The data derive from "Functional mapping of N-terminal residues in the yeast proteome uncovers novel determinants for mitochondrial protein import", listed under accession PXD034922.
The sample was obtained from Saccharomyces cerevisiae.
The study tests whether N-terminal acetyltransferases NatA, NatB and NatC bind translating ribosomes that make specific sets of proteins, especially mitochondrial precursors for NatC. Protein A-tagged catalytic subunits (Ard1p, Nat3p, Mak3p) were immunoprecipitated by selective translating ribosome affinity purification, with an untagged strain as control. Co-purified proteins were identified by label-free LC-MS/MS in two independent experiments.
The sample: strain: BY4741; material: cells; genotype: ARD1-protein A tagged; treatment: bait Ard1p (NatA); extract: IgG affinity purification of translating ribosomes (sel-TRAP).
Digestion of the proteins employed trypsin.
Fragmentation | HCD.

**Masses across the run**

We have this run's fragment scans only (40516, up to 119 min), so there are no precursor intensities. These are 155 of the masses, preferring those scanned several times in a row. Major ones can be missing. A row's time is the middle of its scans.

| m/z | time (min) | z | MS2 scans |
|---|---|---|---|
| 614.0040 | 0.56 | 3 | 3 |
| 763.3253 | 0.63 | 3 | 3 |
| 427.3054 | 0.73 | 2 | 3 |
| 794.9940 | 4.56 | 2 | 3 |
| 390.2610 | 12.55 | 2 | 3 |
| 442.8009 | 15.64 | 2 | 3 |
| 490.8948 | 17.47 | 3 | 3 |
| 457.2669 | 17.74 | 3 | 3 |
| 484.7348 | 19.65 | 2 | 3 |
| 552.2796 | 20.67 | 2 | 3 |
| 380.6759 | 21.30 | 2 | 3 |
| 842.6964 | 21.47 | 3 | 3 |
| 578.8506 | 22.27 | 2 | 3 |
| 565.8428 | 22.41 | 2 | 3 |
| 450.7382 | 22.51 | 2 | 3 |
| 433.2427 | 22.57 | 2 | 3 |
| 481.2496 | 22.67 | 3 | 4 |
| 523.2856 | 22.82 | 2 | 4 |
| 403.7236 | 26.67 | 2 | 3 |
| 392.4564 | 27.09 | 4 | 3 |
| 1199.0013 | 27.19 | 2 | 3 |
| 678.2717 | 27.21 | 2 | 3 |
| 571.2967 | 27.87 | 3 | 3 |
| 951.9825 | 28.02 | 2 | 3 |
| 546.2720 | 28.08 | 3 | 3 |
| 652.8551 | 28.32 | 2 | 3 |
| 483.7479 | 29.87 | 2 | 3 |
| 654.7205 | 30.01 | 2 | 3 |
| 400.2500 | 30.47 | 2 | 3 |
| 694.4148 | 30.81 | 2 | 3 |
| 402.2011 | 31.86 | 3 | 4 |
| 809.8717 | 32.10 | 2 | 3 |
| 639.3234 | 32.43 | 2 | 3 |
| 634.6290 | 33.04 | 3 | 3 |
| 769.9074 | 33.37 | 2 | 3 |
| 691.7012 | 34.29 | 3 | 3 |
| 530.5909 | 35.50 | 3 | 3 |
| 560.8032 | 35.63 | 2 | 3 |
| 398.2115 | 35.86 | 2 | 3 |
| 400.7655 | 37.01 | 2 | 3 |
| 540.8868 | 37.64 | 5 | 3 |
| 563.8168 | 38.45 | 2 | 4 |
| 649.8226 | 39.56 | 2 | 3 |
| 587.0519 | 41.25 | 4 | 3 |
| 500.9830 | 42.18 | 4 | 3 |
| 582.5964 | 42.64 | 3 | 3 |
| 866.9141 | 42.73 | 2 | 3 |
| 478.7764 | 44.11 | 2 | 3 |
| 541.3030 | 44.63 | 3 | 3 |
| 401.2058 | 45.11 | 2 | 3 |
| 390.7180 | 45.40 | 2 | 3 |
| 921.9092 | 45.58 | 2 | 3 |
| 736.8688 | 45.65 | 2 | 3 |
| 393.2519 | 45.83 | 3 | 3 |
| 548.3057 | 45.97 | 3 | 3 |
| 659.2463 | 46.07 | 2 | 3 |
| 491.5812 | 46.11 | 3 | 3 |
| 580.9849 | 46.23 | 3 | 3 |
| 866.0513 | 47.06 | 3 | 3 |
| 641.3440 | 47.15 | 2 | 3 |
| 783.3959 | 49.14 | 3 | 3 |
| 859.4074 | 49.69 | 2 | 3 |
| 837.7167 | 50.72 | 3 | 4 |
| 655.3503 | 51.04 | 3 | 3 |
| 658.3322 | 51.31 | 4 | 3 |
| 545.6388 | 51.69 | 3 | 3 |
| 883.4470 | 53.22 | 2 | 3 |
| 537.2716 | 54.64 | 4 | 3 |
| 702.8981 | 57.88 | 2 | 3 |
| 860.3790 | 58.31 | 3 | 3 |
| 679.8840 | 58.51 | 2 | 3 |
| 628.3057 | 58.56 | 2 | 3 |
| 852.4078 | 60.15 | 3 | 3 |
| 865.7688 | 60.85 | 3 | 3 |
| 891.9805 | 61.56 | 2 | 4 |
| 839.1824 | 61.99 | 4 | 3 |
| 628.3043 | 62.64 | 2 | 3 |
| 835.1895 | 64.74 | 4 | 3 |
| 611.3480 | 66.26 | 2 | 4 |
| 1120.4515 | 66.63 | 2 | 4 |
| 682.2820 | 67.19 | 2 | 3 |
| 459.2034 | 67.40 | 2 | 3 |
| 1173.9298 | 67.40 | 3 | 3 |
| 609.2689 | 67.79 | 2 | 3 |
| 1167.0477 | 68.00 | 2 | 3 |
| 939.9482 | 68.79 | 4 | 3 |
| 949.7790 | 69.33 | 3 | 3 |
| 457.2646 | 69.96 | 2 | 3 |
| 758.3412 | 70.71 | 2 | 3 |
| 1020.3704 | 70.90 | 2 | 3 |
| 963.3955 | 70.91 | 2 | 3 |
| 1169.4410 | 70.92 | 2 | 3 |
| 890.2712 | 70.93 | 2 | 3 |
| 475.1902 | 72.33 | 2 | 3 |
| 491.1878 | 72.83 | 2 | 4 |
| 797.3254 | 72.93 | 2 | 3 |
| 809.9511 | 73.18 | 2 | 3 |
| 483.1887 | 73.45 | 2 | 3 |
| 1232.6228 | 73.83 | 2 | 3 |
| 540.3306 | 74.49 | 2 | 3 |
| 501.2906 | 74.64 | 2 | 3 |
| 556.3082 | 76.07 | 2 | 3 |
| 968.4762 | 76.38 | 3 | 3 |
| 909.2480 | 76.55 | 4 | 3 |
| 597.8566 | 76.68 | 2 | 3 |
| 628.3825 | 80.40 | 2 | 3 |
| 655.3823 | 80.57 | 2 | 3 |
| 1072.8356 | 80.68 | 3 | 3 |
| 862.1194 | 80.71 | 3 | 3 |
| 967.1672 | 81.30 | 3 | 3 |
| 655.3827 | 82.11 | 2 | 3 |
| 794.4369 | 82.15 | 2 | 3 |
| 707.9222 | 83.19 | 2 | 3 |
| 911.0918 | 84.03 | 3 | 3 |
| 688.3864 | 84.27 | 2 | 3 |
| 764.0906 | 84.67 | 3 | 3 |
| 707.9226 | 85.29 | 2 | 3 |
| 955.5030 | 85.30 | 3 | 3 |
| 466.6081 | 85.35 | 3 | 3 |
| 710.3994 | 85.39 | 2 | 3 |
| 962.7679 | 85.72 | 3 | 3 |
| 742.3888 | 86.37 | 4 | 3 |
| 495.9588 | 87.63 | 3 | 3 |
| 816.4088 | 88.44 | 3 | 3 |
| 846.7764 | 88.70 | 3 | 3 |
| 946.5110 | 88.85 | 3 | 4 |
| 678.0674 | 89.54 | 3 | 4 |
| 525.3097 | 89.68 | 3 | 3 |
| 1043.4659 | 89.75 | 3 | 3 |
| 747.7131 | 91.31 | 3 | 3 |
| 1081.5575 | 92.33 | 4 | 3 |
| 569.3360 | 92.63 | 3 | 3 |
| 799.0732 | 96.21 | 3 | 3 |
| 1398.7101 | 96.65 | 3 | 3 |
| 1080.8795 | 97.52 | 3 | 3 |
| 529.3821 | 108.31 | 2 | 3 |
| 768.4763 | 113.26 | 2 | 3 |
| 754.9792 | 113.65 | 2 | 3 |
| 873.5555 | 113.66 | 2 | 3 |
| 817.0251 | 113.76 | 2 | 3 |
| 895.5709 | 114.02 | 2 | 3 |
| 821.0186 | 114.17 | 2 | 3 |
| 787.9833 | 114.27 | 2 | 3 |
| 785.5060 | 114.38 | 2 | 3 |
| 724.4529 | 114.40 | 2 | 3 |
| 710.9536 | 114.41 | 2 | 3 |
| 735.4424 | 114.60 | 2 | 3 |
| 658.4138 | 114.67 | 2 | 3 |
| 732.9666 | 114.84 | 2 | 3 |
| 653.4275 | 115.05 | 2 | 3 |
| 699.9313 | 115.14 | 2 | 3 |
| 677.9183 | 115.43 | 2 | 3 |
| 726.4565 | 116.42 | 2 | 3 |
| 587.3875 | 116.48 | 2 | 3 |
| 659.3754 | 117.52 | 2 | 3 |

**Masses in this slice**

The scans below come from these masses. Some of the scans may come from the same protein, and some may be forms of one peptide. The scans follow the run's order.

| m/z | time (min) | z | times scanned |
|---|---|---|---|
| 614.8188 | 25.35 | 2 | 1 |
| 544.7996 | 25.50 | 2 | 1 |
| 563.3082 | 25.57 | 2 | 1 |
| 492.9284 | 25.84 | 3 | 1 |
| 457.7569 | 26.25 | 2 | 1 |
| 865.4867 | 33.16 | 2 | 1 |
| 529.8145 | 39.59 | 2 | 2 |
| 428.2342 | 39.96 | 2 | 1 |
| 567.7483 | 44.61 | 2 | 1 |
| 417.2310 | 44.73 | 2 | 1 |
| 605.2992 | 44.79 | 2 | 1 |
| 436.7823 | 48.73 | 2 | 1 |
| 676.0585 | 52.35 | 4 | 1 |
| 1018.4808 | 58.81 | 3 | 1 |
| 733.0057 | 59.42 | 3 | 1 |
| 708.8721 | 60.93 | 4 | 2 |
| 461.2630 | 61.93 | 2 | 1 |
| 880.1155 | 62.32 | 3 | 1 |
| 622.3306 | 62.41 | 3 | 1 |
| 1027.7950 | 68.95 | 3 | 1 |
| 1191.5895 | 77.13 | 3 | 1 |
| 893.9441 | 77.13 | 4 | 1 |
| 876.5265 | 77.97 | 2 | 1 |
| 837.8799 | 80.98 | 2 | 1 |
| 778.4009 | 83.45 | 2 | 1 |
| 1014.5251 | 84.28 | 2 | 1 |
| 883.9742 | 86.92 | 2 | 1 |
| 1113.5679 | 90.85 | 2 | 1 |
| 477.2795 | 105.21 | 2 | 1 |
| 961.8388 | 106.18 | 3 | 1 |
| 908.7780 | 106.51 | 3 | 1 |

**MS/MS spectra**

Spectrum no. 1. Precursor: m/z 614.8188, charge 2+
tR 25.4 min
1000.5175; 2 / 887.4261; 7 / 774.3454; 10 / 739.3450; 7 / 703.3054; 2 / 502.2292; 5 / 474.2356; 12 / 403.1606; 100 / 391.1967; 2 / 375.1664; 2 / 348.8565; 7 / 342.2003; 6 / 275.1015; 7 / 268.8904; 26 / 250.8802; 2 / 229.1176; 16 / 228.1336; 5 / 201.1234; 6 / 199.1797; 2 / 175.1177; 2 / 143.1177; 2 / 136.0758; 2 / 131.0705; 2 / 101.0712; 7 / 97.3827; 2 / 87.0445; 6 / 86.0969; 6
Ranked matches: {"VEIIANDQGNR": 0.99}
Assignments:
imm L/I 86.0969
imm Q 101.0712
y1 175.1177
a2 201.1234
b2 229.1176
b3 342.2003
y4 474.2356
y6 703.3054
y7 774.3454
y8 887.4261
y9 1000.5175

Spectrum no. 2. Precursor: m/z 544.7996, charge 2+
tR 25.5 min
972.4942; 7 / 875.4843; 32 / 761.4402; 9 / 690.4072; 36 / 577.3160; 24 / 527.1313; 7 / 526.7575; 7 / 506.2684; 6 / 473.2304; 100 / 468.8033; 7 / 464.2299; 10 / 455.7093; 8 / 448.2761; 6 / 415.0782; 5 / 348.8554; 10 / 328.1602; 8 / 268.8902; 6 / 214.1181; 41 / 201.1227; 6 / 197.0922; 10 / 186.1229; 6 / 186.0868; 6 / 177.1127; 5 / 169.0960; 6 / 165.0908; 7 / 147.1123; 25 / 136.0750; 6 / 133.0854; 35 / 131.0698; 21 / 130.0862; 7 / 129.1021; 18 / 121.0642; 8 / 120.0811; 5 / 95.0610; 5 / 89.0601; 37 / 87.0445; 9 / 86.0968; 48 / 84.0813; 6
Ranked matches: {"VNNAIETSIK": 0.99}
Assignments:
imm K-NH3 84.0813
imm L/I 86.0968
y1-H2O 129.1021
y1-NH3 130.0862
y1 147.1123
NA internal 186.0868
a2 186.1229
b2-NH3 197.0922
SI internal 201.1227
b2 214.1181
b3 328.1602
y4 448.2761
y5 577.3160
y6 690.4072
y7 761.4402
y8 875.4843
y9-NH3 972.4942

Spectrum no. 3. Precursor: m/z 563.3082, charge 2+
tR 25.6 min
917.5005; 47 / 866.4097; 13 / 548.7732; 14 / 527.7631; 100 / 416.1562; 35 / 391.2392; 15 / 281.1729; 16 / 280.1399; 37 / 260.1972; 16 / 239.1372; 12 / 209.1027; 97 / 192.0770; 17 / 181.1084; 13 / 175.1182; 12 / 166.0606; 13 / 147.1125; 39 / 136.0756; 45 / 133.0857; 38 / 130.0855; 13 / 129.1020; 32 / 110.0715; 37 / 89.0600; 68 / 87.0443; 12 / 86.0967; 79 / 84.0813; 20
Ranked matches: {"AHALNEVMIK": 0.99}
Assignments:
imm K-NH3 84.0813
imm L/I 86.0967
imm H 110.0715
y1-H2O 129.1020
y1-NH3 130.0855
y1 147.1125
a2 181.1084
b2 209.1027
y2 260.1972
b3 280.1399
y3 391.2392
b8 866.4097
y8 917.5005

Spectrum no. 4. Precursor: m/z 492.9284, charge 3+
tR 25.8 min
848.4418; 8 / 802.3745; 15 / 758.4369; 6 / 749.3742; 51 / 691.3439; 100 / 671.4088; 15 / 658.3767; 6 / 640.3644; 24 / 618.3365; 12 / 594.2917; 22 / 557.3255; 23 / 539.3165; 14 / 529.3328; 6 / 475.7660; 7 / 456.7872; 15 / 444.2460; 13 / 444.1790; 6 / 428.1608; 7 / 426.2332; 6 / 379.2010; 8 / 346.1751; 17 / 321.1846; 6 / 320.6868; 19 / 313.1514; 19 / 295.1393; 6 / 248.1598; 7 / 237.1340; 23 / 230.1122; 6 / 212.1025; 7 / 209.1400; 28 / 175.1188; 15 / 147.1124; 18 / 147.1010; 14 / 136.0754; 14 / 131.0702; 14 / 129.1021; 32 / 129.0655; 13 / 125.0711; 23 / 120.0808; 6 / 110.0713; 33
Ranked matches: {"KLDSLTQPSQMTK": 0.99}
Assignments:
y1-H2O 129.1021
y1 147.1124
TQ-H2O internal 212.1025
TQ internal 230.1122
y2 248.1598
QPS-H2O internal 295.1393
QPS internal 313.1514
b6-H2O^2 320.6868
y6^2 346.1751
y3 379.2010
b4-H2O 426.2332
b4 444.2460
a5 529.3328
b5-H2O 539.3165
b5 557.3255
y5 594.2917
b6-H2O 640.3644
b6 658.3767
y6 691.3439
y7-NH3 802.3745

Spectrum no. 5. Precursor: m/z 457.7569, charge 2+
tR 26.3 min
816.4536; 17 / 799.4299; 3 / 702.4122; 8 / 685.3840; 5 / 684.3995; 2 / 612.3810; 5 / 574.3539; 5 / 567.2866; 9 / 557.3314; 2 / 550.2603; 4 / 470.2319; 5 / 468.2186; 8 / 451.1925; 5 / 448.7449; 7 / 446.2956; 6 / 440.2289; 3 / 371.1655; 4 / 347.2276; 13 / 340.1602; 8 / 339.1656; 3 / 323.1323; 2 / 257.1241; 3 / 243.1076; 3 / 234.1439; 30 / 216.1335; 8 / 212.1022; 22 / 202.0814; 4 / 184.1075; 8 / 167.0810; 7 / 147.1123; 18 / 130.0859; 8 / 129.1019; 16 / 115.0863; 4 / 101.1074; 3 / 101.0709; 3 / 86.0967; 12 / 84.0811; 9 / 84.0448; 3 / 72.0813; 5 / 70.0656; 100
Ranked matches: {"SNTPLLGGR": 0.60, "anything else": 0.40}
Assignments:
imm P 70.0656
imm L/I 86.0967
b2 202.0814
parent-H2O^2 448.7449
y6 612.3810

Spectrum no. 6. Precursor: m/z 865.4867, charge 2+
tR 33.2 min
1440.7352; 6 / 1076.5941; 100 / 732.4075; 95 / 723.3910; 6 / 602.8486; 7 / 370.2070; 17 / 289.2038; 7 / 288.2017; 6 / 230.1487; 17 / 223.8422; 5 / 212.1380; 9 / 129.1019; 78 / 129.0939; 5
Ranked matches: no confident match

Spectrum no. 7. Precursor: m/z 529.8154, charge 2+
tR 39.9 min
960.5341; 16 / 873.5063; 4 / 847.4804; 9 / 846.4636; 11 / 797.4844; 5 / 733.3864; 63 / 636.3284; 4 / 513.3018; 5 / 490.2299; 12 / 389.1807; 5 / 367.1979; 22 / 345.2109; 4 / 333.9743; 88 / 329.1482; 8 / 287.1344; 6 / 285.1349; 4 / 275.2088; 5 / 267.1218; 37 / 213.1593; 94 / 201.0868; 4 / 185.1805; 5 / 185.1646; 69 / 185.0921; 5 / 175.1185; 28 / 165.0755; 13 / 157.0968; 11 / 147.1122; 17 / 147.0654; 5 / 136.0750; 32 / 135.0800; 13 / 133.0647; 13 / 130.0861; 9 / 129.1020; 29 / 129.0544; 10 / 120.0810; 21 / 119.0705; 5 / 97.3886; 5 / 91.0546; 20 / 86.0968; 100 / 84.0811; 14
Ranked matches: {"VLLPYQTPK": 0.99}
Assignments:
imm K-NH3 84.0811
imm L/I 86.0968
y1-H2O 129.1020
y1-NH3 130.0861
imm Y 136.0750
y1 147.1122
a2 185.1646
b2 213.1593
y3 345.2109
y6^2 367.1979
PYQ internal 389.1807
PYQT internal 490.2299
y5 636.3284
y6 733.3864
y7 846.4636

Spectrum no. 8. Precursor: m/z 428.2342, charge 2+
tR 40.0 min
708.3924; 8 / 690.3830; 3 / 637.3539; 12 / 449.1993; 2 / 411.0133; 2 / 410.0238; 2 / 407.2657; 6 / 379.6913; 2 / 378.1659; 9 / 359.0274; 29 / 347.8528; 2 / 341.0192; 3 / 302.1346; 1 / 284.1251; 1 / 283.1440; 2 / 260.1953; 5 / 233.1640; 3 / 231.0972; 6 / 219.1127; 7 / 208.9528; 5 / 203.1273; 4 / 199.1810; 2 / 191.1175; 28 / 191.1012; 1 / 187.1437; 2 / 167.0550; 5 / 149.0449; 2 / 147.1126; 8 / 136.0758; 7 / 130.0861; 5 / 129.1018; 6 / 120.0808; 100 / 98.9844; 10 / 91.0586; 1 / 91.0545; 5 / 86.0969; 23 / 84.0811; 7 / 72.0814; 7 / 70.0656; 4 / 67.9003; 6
Ranked matches: {"FATEFIK": 0.99}
Assignments:
imm K-NH3 84.0811
imm L/I 86.0969
imm F 120.0808
y1-H2O 129.1018
y1-NH3 130.0861
y1 147.1126
a2 191.1175
b2 219.1127
TE internal 231.0972
y2 260.1953
ATE-H2O internal 284.1251
ATE internal 302.1346
TEF internal 378.1659
y3 407.2657
b4 449.1993
y5 637.3539
y6-H2O 690.3830
y6 708.3924

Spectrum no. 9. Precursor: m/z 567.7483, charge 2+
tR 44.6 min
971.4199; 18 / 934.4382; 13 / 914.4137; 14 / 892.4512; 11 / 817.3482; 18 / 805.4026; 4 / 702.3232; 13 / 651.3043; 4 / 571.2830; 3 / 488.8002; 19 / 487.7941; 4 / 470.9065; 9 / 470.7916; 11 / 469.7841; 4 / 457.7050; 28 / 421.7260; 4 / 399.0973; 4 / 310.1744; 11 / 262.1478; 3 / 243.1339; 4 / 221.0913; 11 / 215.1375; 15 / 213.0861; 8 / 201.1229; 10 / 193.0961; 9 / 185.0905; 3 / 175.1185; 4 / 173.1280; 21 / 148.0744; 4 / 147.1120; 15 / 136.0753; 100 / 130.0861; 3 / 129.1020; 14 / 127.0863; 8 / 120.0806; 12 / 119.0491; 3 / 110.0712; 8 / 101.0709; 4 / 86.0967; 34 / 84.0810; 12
Ranked matches: {"YGPDMNFYK": 0.99}
Assignments:
imm K-NH3 84.0810
imm F 120.0806
y1-H2O 129.1020
y1-NH3 130.0861
imm Y 136.0753
y1 147.1120
PD-CO internal 185.0905
a2 193.0961
PD internal 213.0861
b2 221.0913
y2 310.1744
y7^2 457.7050
y4 571.2830
y5 702.3232
y6 817.3482
y7 914.4137
y8 971.4199

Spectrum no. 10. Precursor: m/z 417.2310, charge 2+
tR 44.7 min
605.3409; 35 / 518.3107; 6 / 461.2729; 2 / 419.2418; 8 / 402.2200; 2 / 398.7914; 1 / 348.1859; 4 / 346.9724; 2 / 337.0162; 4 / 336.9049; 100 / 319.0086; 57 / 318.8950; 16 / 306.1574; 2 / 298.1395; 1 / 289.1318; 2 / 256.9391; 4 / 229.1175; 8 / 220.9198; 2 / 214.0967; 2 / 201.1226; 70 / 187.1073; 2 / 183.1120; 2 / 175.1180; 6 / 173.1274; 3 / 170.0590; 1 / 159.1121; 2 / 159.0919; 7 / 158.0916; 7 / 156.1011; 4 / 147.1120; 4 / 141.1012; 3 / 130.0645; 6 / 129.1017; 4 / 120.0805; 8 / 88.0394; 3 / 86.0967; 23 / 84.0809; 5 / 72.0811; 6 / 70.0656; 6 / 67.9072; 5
Ranked matches: {"DISVIMR": 0.99}
Assignments:
imm V 72.0811
imm L/I 86.0967
a1 88.0394
y1-NH3 158.0916
SV-CO internal 159.1121
y1 175.1180
SV internal 187.1073
a2 201.1226
b2 229.1175
y2-NH3 289.1318
b3-H2O 298.1395
y2 306.1574
y3 419.2418
y4 518.3107
y5 605.3409

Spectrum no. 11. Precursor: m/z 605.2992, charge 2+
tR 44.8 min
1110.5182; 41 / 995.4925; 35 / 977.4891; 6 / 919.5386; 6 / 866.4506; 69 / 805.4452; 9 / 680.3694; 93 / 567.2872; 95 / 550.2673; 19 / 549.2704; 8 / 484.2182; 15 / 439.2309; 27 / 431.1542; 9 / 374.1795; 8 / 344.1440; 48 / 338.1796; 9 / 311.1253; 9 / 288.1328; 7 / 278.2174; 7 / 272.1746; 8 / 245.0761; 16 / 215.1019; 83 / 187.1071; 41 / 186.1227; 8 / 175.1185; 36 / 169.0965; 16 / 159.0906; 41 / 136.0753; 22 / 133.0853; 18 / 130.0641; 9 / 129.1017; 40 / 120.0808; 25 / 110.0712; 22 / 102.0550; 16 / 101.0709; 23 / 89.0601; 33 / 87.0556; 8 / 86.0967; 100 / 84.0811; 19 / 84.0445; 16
Ranked matches: {"VDEWIQTYR": 0.99}
Assignments:
imm E-H2O 84.0445
imm L/I 86.0967
imm Q 101.0709
imm E 102.0550
imm Y 136.0753
imm W 159.0906
y1 175.1185
a2 187.1071
b2 215.1019
DE internal 245.0761
y2 338.1796
b3 344.1440
DEW internal 431.1542
y3 439.2309
y4 567.2872
y5 680.3694
y6 866.4506
y7-H2O 977.4891
y7 995.4925
y8 1110.5182

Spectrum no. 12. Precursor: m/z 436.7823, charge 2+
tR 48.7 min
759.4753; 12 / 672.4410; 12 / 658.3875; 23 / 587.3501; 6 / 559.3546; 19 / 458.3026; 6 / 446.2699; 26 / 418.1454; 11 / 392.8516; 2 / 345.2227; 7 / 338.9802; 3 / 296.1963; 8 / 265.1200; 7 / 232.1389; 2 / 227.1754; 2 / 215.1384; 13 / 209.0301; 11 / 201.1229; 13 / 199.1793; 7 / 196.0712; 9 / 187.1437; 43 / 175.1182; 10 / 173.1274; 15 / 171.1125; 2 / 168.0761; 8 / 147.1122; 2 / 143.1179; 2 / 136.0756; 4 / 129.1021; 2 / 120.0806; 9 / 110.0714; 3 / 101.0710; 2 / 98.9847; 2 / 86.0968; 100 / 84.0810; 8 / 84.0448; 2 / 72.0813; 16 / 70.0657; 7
Ranked matches: {"ISIITLGR": 0.99}
Assignments:
imm L/I 86.0968
LG-CO internal 143.1179
LG internal 171.1125
a2 173.1274
y1 175.1182
IT-CO internal 187.1437
II-CO internal 199.1793
b2 201.1229
IT internal 215.1384
II internal 227.1754
y2 232.1389
b3-H2O 296.1963
y3 345.2227
y4 446.2699
y5 559.3546
y6 672.4410
y7 759.4753

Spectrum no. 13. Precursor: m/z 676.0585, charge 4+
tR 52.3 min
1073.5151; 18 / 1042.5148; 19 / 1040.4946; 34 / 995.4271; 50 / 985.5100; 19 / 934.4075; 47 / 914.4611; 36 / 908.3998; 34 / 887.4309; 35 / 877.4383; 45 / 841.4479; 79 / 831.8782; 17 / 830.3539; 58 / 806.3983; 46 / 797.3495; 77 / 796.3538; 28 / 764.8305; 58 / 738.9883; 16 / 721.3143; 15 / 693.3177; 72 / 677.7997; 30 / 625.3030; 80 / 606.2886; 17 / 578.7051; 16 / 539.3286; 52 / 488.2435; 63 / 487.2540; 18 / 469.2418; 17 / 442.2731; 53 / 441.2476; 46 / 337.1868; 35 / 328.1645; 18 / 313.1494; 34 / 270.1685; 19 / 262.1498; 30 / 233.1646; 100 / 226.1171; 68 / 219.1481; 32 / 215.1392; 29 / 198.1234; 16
Ranked matches: {"EPFIPQSSGVMSSSFWHGDHPESR": 0.99}
Assignments:
y2 262.1498
PQS internal 313.1494
b4-H2O 469.2418
b4 487.2540
y4 488.2435
y5 625.3030
y11^2 677.7997
y12^2 721.3143
y20^3 738.9883
y13^2 764.8305
y7 797.3495
y14^2 830.3539
y16^2 908.3998
y8 934.4075
y18^2 995.4271
b10 1042.5148

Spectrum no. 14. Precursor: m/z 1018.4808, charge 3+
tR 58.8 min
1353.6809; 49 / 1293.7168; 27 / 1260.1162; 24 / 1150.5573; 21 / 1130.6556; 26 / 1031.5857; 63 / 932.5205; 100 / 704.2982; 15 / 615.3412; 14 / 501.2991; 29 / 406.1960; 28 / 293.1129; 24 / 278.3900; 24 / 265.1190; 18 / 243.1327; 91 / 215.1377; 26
Ranked matches: {"LEYEGYTDSSSQASNQYVVGLFNPEKK": 0.90}
Assignments:
a2 215.1377
b2 243.1327
YT internal 265.1190
EY internal 293.1129
b3 406.1960
y4 501.2991
y5 615.3412
y8 932.5205
y9 1031.5857
y10 1130.6556
y23^2 1260.1162
y11 1293.7168

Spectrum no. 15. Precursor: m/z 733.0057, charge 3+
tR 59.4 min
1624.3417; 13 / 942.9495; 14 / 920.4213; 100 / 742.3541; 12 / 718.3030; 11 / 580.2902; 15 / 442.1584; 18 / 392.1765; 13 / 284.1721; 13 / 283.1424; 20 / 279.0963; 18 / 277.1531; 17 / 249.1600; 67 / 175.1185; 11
Ranked matches: {"IYDYYLQNGFPNYDFHK": 0.90}
Assignments:
a2 249.1600
b2 277.1531
YD internal 279.0963
y2 284.1721
b3 392.1765
YDY internal 442.1584
b5 718.3030
y7 920.4213

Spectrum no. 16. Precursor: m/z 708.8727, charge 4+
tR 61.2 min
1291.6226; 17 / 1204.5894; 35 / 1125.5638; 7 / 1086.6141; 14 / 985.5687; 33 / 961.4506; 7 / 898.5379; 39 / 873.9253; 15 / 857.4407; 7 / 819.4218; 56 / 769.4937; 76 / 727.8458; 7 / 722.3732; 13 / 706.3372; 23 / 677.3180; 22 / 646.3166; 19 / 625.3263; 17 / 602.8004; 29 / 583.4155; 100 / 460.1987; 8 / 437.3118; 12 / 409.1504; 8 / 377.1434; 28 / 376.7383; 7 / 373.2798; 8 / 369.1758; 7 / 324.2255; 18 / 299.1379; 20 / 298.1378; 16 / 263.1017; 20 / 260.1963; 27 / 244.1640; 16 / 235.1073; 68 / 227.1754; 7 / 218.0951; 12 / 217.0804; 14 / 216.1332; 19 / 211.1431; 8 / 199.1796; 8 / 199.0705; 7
Ranked matches: {"SKEDFVIKPEAAGASTDTSEWPLLLK": 0.90}
Assignments:
TD-H2O internal 199.0705
LL-CO internal 199.1796
PL internal 211.1431
b2 216.1332
TD internal 217.0804
LL internal 227.1754
DF-CO internal 235.1073
y2 260.1963
DF internal 263.1017
PEA internal 298.1378
PLL internal 324.2255
PEAA internal 369.1758
y3 373.2798
y6-NH3^2 376.7383
PLLL internal 437.3118
b4 460.1987
y5 583.4155
b6 706.3372
b14^2 722.3732
y6 769.4937
b7 819.4218
b17^2 873.9253
y7 898.5379
y8 985.5687
y9 1086.6141

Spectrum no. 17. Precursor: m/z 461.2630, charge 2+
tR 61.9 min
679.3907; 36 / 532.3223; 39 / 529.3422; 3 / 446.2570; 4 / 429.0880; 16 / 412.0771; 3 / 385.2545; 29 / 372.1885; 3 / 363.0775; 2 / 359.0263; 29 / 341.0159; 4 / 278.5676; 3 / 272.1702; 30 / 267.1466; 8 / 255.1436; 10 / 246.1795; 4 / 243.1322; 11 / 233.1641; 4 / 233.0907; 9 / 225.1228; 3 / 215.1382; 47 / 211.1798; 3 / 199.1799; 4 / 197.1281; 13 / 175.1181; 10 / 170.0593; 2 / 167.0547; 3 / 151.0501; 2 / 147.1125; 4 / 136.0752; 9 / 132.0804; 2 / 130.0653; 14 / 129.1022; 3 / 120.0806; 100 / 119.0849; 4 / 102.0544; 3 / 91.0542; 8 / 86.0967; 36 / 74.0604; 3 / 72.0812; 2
Ranked matches: {"ELFFLPR": 0.99}
Assignments:
imm L/I 86.0967
a1 102.0544
imm F 120.0806
y1 175.1181
a2 215.1382
b2-H2O 225.1228
b2 243.1322
y2-NH3 255.1436
y2 272.1702
b3-H2O 372.1885
y3 385.2545
y4 532.3223
y5 679.3907

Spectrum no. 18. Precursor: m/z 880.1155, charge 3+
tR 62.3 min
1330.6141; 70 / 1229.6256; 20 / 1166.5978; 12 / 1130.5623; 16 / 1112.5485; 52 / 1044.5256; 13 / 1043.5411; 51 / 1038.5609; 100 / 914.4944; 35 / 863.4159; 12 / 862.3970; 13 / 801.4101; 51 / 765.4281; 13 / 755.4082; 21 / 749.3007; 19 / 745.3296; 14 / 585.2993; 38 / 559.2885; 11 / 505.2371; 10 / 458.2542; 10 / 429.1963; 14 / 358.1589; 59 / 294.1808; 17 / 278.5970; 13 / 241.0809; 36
Ranked matches: {"RSVSEIEIESVQDQPSVAVGSFFK": 0.90}
Assignments:
y2 294.1808
b5 559.2885
y5 585.2993
y7 755.4082
b7 801.4101
b8 914.4944
y10 1038.5609
b9 1043.5411
b10-H2O 1112.5485
b10 1130.5623
y11 1166.5978
b11 1229.6256

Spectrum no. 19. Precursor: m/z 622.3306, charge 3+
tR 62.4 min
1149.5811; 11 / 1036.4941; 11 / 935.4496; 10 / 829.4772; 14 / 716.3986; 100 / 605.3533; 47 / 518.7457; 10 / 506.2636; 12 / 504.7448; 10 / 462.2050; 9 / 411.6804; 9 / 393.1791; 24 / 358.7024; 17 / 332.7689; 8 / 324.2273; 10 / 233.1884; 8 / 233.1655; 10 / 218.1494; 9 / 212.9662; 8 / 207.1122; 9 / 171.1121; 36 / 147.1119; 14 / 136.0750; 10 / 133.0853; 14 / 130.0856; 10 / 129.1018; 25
Ranked matches: {"TPTDIHEEIIPLLMDK": 0.90}
Assignments:
y1-H2O 129.1018
y1-NH3 130.0856
y1 147.1119
a2 171.1121
IIP internal 324.2273
y6^2 358.7024
y3 393.1791
b8^2 462.2050
y4 506.2636
b9^2 518.7457
y6 716.3986
y7 829.4772
b9 1036.4941
b10 1149.5811

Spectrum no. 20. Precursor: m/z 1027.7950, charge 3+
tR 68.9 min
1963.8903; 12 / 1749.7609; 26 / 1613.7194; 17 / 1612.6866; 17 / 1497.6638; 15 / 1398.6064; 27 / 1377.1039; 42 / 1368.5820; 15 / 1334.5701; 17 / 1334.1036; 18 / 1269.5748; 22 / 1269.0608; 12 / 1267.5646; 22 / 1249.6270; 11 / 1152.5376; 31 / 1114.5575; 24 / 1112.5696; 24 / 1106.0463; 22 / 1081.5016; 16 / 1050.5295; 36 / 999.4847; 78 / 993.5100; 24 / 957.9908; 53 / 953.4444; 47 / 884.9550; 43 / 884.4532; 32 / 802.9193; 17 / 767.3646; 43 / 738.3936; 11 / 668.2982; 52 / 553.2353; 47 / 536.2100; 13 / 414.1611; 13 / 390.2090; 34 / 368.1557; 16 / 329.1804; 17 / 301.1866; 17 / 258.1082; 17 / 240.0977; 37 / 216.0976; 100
Ranked matches: {"SGALSENDNMVTLHDVMDAQWVYDNTR": 0.99}
Assignments:
b3 216.0976
a4 301.1866
b4 329.1804
y3 390.2090
y5 668.2982
y6 767.3646
y7 953.4444
y8 1081.5016
y9 1152.5376
y10 1267.5646
y21^2 1269.0608
y23-NH3^2 1368.5820
y23^2 1377.1039
y11 1398.6064
y12 1497.6638
y13 1612.6866
y14 1749.7609
y16 1963.8903

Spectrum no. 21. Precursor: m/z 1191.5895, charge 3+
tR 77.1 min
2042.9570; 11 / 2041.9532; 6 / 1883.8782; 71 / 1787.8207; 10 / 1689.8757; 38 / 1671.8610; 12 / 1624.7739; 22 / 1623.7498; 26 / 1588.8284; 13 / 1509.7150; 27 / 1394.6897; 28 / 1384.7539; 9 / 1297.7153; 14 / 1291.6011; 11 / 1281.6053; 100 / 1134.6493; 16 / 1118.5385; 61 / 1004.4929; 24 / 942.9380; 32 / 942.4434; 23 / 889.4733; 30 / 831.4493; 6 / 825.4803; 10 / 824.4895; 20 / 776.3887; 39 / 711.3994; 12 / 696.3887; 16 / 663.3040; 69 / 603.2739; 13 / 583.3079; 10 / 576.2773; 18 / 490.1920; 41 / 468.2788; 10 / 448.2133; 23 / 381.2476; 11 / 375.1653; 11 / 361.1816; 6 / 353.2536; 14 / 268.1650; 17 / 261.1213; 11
Ranked matches: {"LPGLSIDKPNVYSFGTPYNDIYNDLLSQSADR": 0.99}
Assignments:
PY internal 261.1213
b3 268.1650
a4 353.2536
y3 361.1816
PYN internal 375.1653
b4 381.2476
y4 448.2133
b5 468.2788
PYND internal 490.1920
y5 576.2773
PGLSID internal 583.3079
PYNDI internal 603.2739
y6 663.3040
b7 696.3887
y7 776.3887
b8 824.4895
y8 889.4733
y16^2 942.4434
y16^2+i 942.9380
y9 1004.4929
y10 1118.5385
b11 1134.6493
y11 1281.6053
b12 1297.7153
b13 1384.7539
y12 1394.6897
y13 1509.7150
b15 1588.8284
y14 1623.7498
b16-H2O 1671.8610
b16 1689.8757
y16 1883.8782
y18 2041.9532
y18+i 2042.9570

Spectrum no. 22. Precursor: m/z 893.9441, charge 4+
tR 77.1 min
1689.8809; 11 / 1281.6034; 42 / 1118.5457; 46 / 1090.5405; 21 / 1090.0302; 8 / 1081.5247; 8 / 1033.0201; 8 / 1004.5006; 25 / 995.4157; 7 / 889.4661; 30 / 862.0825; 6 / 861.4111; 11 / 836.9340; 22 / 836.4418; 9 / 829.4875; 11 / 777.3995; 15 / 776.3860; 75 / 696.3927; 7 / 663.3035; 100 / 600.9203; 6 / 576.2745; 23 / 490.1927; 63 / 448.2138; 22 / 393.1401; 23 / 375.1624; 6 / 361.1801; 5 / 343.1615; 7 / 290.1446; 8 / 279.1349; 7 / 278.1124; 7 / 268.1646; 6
The same neutral mass as scan 21, at another charge and at about the same time. Recurring here: that scan's y4, y5, y6, y7, y8, y9, y10 and y11.
Ranked matches: {"LPGLSIDKPNVYSFGTPYNDIYNDLLSQSADR": 0.90}
Assignments:
b3 268.1646
YN internal 278.1124
y2 290.1446
NDI internal 343.1615
y3 361.1801
PYN internal 375.1624
YND internal 393.1401
y4 448.2138
PYND internal 490.1927
y5 576.2745
y6 663.3035
b7 696.3927
y7 776.3860
b16-H2O^2 836.4418
b16-NH3^2 836.9340
y8 889.4661
y9 1004.5006
b20-NH3^2 1081.5247
b20^2 1090.0302
b20^2+i 1090.5405
y10 1118.5457
y11 1281.6034
b16 1689.8809

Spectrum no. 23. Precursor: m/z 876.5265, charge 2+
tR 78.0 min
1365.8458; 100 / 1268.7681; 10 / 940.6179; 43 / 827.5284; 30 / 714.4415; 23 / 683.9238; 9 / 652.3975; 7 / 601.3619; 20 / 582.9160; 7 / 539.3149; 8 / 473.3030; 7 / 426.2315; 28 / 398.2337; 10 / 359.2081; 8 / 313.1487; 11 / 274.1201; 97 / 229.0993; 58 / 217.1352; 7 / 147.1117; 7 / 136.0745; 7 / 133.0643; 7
Ranked matches: {"AAMLPTNIILLQNLVK": 0.99}
Assignments:
y1 147.1117
b3 274.1201
PTN internal 313.1487
LPTN internal 426.2315
y4 473.3030
PTNII internal 539.3149
y5 601.3619
PTNIIL internal 652.3975
y6 714.4415
y7 827.5284
y8 940.6179
y11 1268.7681
y12 1365.8458

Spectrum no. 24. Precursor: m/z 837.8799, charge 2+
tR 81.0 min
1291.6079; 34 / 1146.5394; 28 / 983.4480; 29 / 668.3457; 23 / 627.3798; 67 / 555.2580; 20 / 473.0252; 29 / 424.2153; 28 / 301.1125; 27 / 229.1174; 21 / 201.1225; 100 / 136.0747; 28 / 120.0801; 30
Ranked matches: {"DLNDAYEWLMNYK": 0.99}
Assignments:
imm Y 136.0747
a2 201.1225
b2 229.1174
NDA internal 301.1125
y3 424.2153
y4 555.2580
y5 668.3457
y7 983.4480
y8 1146.5394

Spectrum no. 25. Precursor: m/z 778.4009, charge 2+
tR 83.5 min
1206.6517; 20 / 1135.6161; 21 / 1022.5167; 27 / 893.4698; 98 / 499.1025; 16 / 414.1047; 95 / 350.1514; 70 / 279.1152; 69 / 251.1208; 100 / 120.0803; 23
Ranked matches: {"MFAALEPLYEMLK": 0.90}
Assignments:
imm F 120.0803
a2 251.1208
b2 279.1152
b3 350.1514
y7 893.4698
y8 1022.5167
y9 1135.6161
y10 1206.6517

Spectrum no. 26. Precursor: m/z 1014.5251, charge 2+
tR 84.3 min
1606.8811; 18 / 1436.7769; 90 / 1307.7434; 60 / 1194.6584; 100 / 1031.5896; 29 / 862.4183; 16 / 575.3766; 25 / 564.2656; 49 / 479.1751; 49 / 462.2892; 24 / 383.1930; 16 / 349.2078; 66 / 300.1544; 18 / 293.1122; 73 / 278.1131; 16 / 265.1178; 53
Ranked matches: {"YEEGIELYDEIVLITTK": 0.99}
Assignments:
a2 265.1178
b2 293.1122
EGI internal 300.1544
y3 349.2078
y4 462.2892
b4 479.1751
y5 575.3766
y9 1031.5896
y10 1194.6584
y11 1307.7434
y12 1436.7769
y14 1606.8811

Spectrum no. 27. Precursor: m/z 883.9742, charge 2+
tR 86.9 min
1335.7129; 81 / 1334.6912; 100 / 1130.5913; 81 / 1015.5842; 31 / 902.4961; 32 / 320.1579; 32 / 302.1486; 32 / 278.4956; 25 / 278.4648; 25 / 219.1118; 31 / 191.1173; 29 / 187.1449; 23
Ranked matches: {"AFTLGFDLDDSIALLR": 0.90}
Assignments:
a2 191.1173
b2 219.1118
b3-H2O 302.1486
b3 320.1579
y8 902.4961
y9 1015.5842
y10 1130.5913
y12 1334.6912

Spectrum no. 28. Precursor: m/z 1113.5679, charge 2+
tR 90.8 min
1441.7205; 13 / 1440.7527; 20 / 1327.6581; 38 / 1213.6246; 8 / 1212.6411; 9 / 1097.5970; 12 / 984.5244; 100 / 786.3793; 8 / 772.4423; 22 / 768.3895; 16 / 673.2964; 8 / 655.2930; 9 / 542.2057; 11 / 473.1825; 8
Ranked matches: {"ISIEDDLLDDIPDWNIIAR": 0.90}
Assignments:
IEDD internal 473.1825
b6-H2O 655.2930
b6 673.2964
b7-H2O 768.3895
y6 772.4423
b7 786.3793
y8 984.5244
y9 1097.5970
y10 1212.6411
y11 1327.6581
y12 1440.7527

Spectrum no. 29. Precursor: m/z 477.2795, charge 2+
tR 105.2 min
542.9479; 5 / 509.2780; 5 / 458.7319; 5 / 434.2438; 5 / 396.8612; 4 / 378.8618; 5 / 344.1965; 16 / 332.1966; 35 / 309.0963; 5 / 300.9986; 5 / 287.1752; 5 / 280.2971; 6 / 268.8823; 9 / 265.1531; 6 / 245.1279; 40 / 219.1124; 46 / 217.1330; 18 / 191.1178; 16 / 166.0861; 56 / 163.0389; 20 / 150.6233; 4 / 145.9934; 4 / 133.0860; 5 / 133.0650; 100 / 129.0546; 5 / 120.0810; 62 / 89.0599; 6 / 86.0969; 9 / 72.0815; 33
Ranked matches: {"AFLIPFVF": 0.99}
Assignments:
imm V 72.0815
imm L/I 86.0969
imm F 120.0810
y1 166.0861
a2 191.1178
PF-CO internal 217.1330
b2 219.1124
PF internal 245.1279
y2 265.1531
b3 332.1966
PFV internal 344.1965
y4 509.2780

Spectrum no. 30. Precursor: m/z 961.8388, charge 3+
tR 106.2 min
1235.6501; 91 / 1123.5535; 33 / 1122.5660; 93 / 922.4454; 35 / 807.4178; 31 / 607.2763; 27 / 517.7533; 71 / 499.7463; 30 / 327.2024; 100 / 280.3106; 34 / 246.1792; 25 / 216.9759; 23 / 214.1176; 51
Ranked matches: {"NVLIFDLGGGTFDVSLLSIDEGVFEVK": 0.90}
Assignments:
b2 214.1176
y2 246.1792
b3 327.2024
y7 807.4178
y8 922.4454
y10 1122.5660
y11 1235.6501

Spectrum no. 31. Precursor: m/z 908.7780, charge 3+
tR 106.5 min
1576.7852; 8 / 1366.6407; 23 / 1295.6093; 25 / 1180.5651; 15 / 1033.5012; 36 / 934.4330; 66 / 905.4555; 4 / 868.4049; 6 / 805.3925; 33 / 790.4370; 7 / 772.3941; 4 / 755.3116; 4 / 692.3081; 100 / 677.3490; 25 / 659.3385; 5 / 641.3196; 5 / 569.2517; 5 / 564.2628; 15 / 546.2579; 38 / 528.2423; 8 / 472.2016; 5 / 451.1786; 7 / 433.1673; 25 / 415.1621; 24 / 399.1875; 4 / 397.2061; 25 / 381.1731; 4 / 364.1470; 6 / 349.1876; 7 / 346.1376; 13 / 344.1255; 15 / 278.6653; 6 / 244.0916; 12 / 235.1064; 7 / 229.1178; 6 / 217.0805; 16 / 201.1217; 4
Ranked matches: {"DTFSLILDENPLADFVELPMDAMK": 0.99}
Assignments:
SL internal 201.1217
b2 217.0805
LD internal 229.1178
FS internal 235.1064
EN internal 244.0916
PMD internal 344.1255
b3-H2O 346.1376
y3 349.1876
b3 364.1470
PLAD internal 397.2061
PMDA internal 415.1621
b4-H2O 433.1673
b4 451.1786
LDEN internal 472.2016
b5-H2O 546.2579
b5 564.2628
b6-H2O 659.3385
b6 677.3490
y6 692.3081
b7 790.4370
y7 805.3925
b8 905.4555
y8 934.4330
y9 1033.5012
y10 1180.5651
y11 1295.6093
y12 1366.6407
y14 1576.7852

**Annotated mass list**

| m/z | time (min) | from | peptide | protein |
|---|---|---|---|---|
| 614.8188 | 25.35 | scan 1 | VEIIANDQGNR | SSA4 (or a close relative) |
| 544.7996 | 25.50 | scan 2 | VNNAIETSIK | SMY2 |
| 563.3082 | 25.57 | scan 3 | AHALNEVMIK | POL1 |
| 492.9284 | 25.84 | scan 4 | KLDSLTQPSQMTK | RPA49 |
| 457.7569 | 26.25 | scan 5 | SNTPLLGGR (uncertain) | SMY2, if the peptide is right |
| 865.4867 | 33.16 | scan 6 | no label | - |
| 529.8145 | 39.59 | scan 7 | VLLPYQTPK | POL1 |
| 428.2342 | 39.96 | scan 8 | FATEFIK | SMY2 |
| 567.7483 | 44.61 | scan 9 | YGPDMNFYK | ERJ5 |
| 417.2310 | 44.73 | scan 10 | DISVIMR | SEA4 |
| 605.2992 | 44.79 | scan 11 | VDEWIQTYR | SEA4 |
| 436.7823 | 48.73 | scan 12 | ISIITLGR | TOR2 |
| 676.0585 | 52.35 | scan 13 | EPFIPQSSGVMSSSFWHGDHPESR | SMY2 |
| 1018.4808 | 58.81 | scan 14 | LEYEGYTDSSSQASNQYVVGLFNPEKK | RPA49 |
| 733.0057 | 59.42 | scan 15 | IYDYYLQNGFPNYDFHK | ERJ5 |
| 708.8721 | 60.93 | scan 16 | SKEDFVIKPEAAGASTDTSEWPLLLK | CBF5 |
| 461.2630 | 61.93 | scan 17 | ELFFLPR | POL1 |
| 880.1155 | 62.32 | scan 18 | RSVSEIEIESVQDQPSVAVGSFFK | RPA49 |
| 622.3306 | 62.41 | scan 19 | TPTDIHEEIIPLLMDK | POL1 |
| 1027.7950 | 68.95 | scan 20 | SGALSENDNMVTLHDVMDAQWVYDNTR | CBF5 |
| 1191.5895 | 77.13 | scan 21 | LPGLSIDKPNVYSFGTPYNDIYNDLLSQSADR | SSU72 |
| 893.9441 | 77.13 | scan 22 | LPGLSIDKPNVYSFGTPYNDIYNDLLSQSADR | SSU72 |
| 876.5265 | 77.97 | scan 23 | AAMLPTNIILLQNLVK | SDA1 |
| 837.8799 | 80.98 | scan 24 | DLNDAYEWLMNYK | TOR2 |
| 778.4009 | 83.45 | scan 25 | MFAALEPLYEMLK | TOR2 |
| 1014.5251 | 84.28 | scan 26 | YEEGIELYDEIVLITTK | CBF5 |
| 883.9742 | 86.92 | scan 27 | AFTLGFDLDDSIALLR | PNO1 |
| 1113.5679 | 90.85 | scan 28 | ISIEDDLLDDIPDWNIIAR | SGD1 |
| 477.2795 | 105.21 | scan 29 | AFLIPFVF | TSC13 |
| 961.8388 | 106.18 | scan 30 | NVLIFDLGGGTFDVSLLSIDEGVFEVK | SSA4 (or a close relative) |
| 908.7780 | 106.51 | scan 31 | DTFSLILDENPLADFVELPMDAMK | BET3 |

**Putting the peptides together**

- Scans 1 and 30: 2 peptides of Heat shock protein SSA4 (SSA4, P22202). These scans cover residues 24-34 and 192-218 of its 642 residues. Each could also come from a close relative.
- Scans 2, 8 and 13: 3 peptides of Protein SMY2 (SMY2, P32909). These scans cover residues 103-126, 471-480 and 692-698 of its 740 residues. Scan 5 may belong here too.
- Scans 3, 7, 17 and 19: 4 peptides of DNA polymerase alpha catalytic subunit A (POL1, P13382). These scans cover residues 392-398, 402-417, 448-456 and 1193-1202 of its 1468 residues.
- Scans 4, 14 and 18: 3 peptides of DNA-directed RNA polymerase I subunit RPA49 (RPA49, Q01080). These scans cover residues 5-28, 60-86 and 246-258 of its 415 residues.
- Scans 9 and 15: 2 peptides of ER-localized J domain-containing protein 5 (ERJ5, P43613). These scans cover residues 39-47 and 103-119 of its 295 residues.
- Scans 10 and 11: 2 peptides of SEH-associated protein 4 (SEA4, P38164). These scans cover residues 506-512 and 830-838 of its 1038 residues.
- Scans 12, 24 and 25: 3 peptides of Serine/threonine-protein kinase TOR2 (TOR2, P32600). These scans cover residues 1102-1109, 1987-1999 and 2017-2029 of its 2474 residues.
- Scans 16, 20 and 26: 3 peptides of H/ACA ribonucleoprotein complex subunit CBF5 (CBF5, P33322). These scans cover residues 2-27, 221-247 and 293-309 of its 483 residues.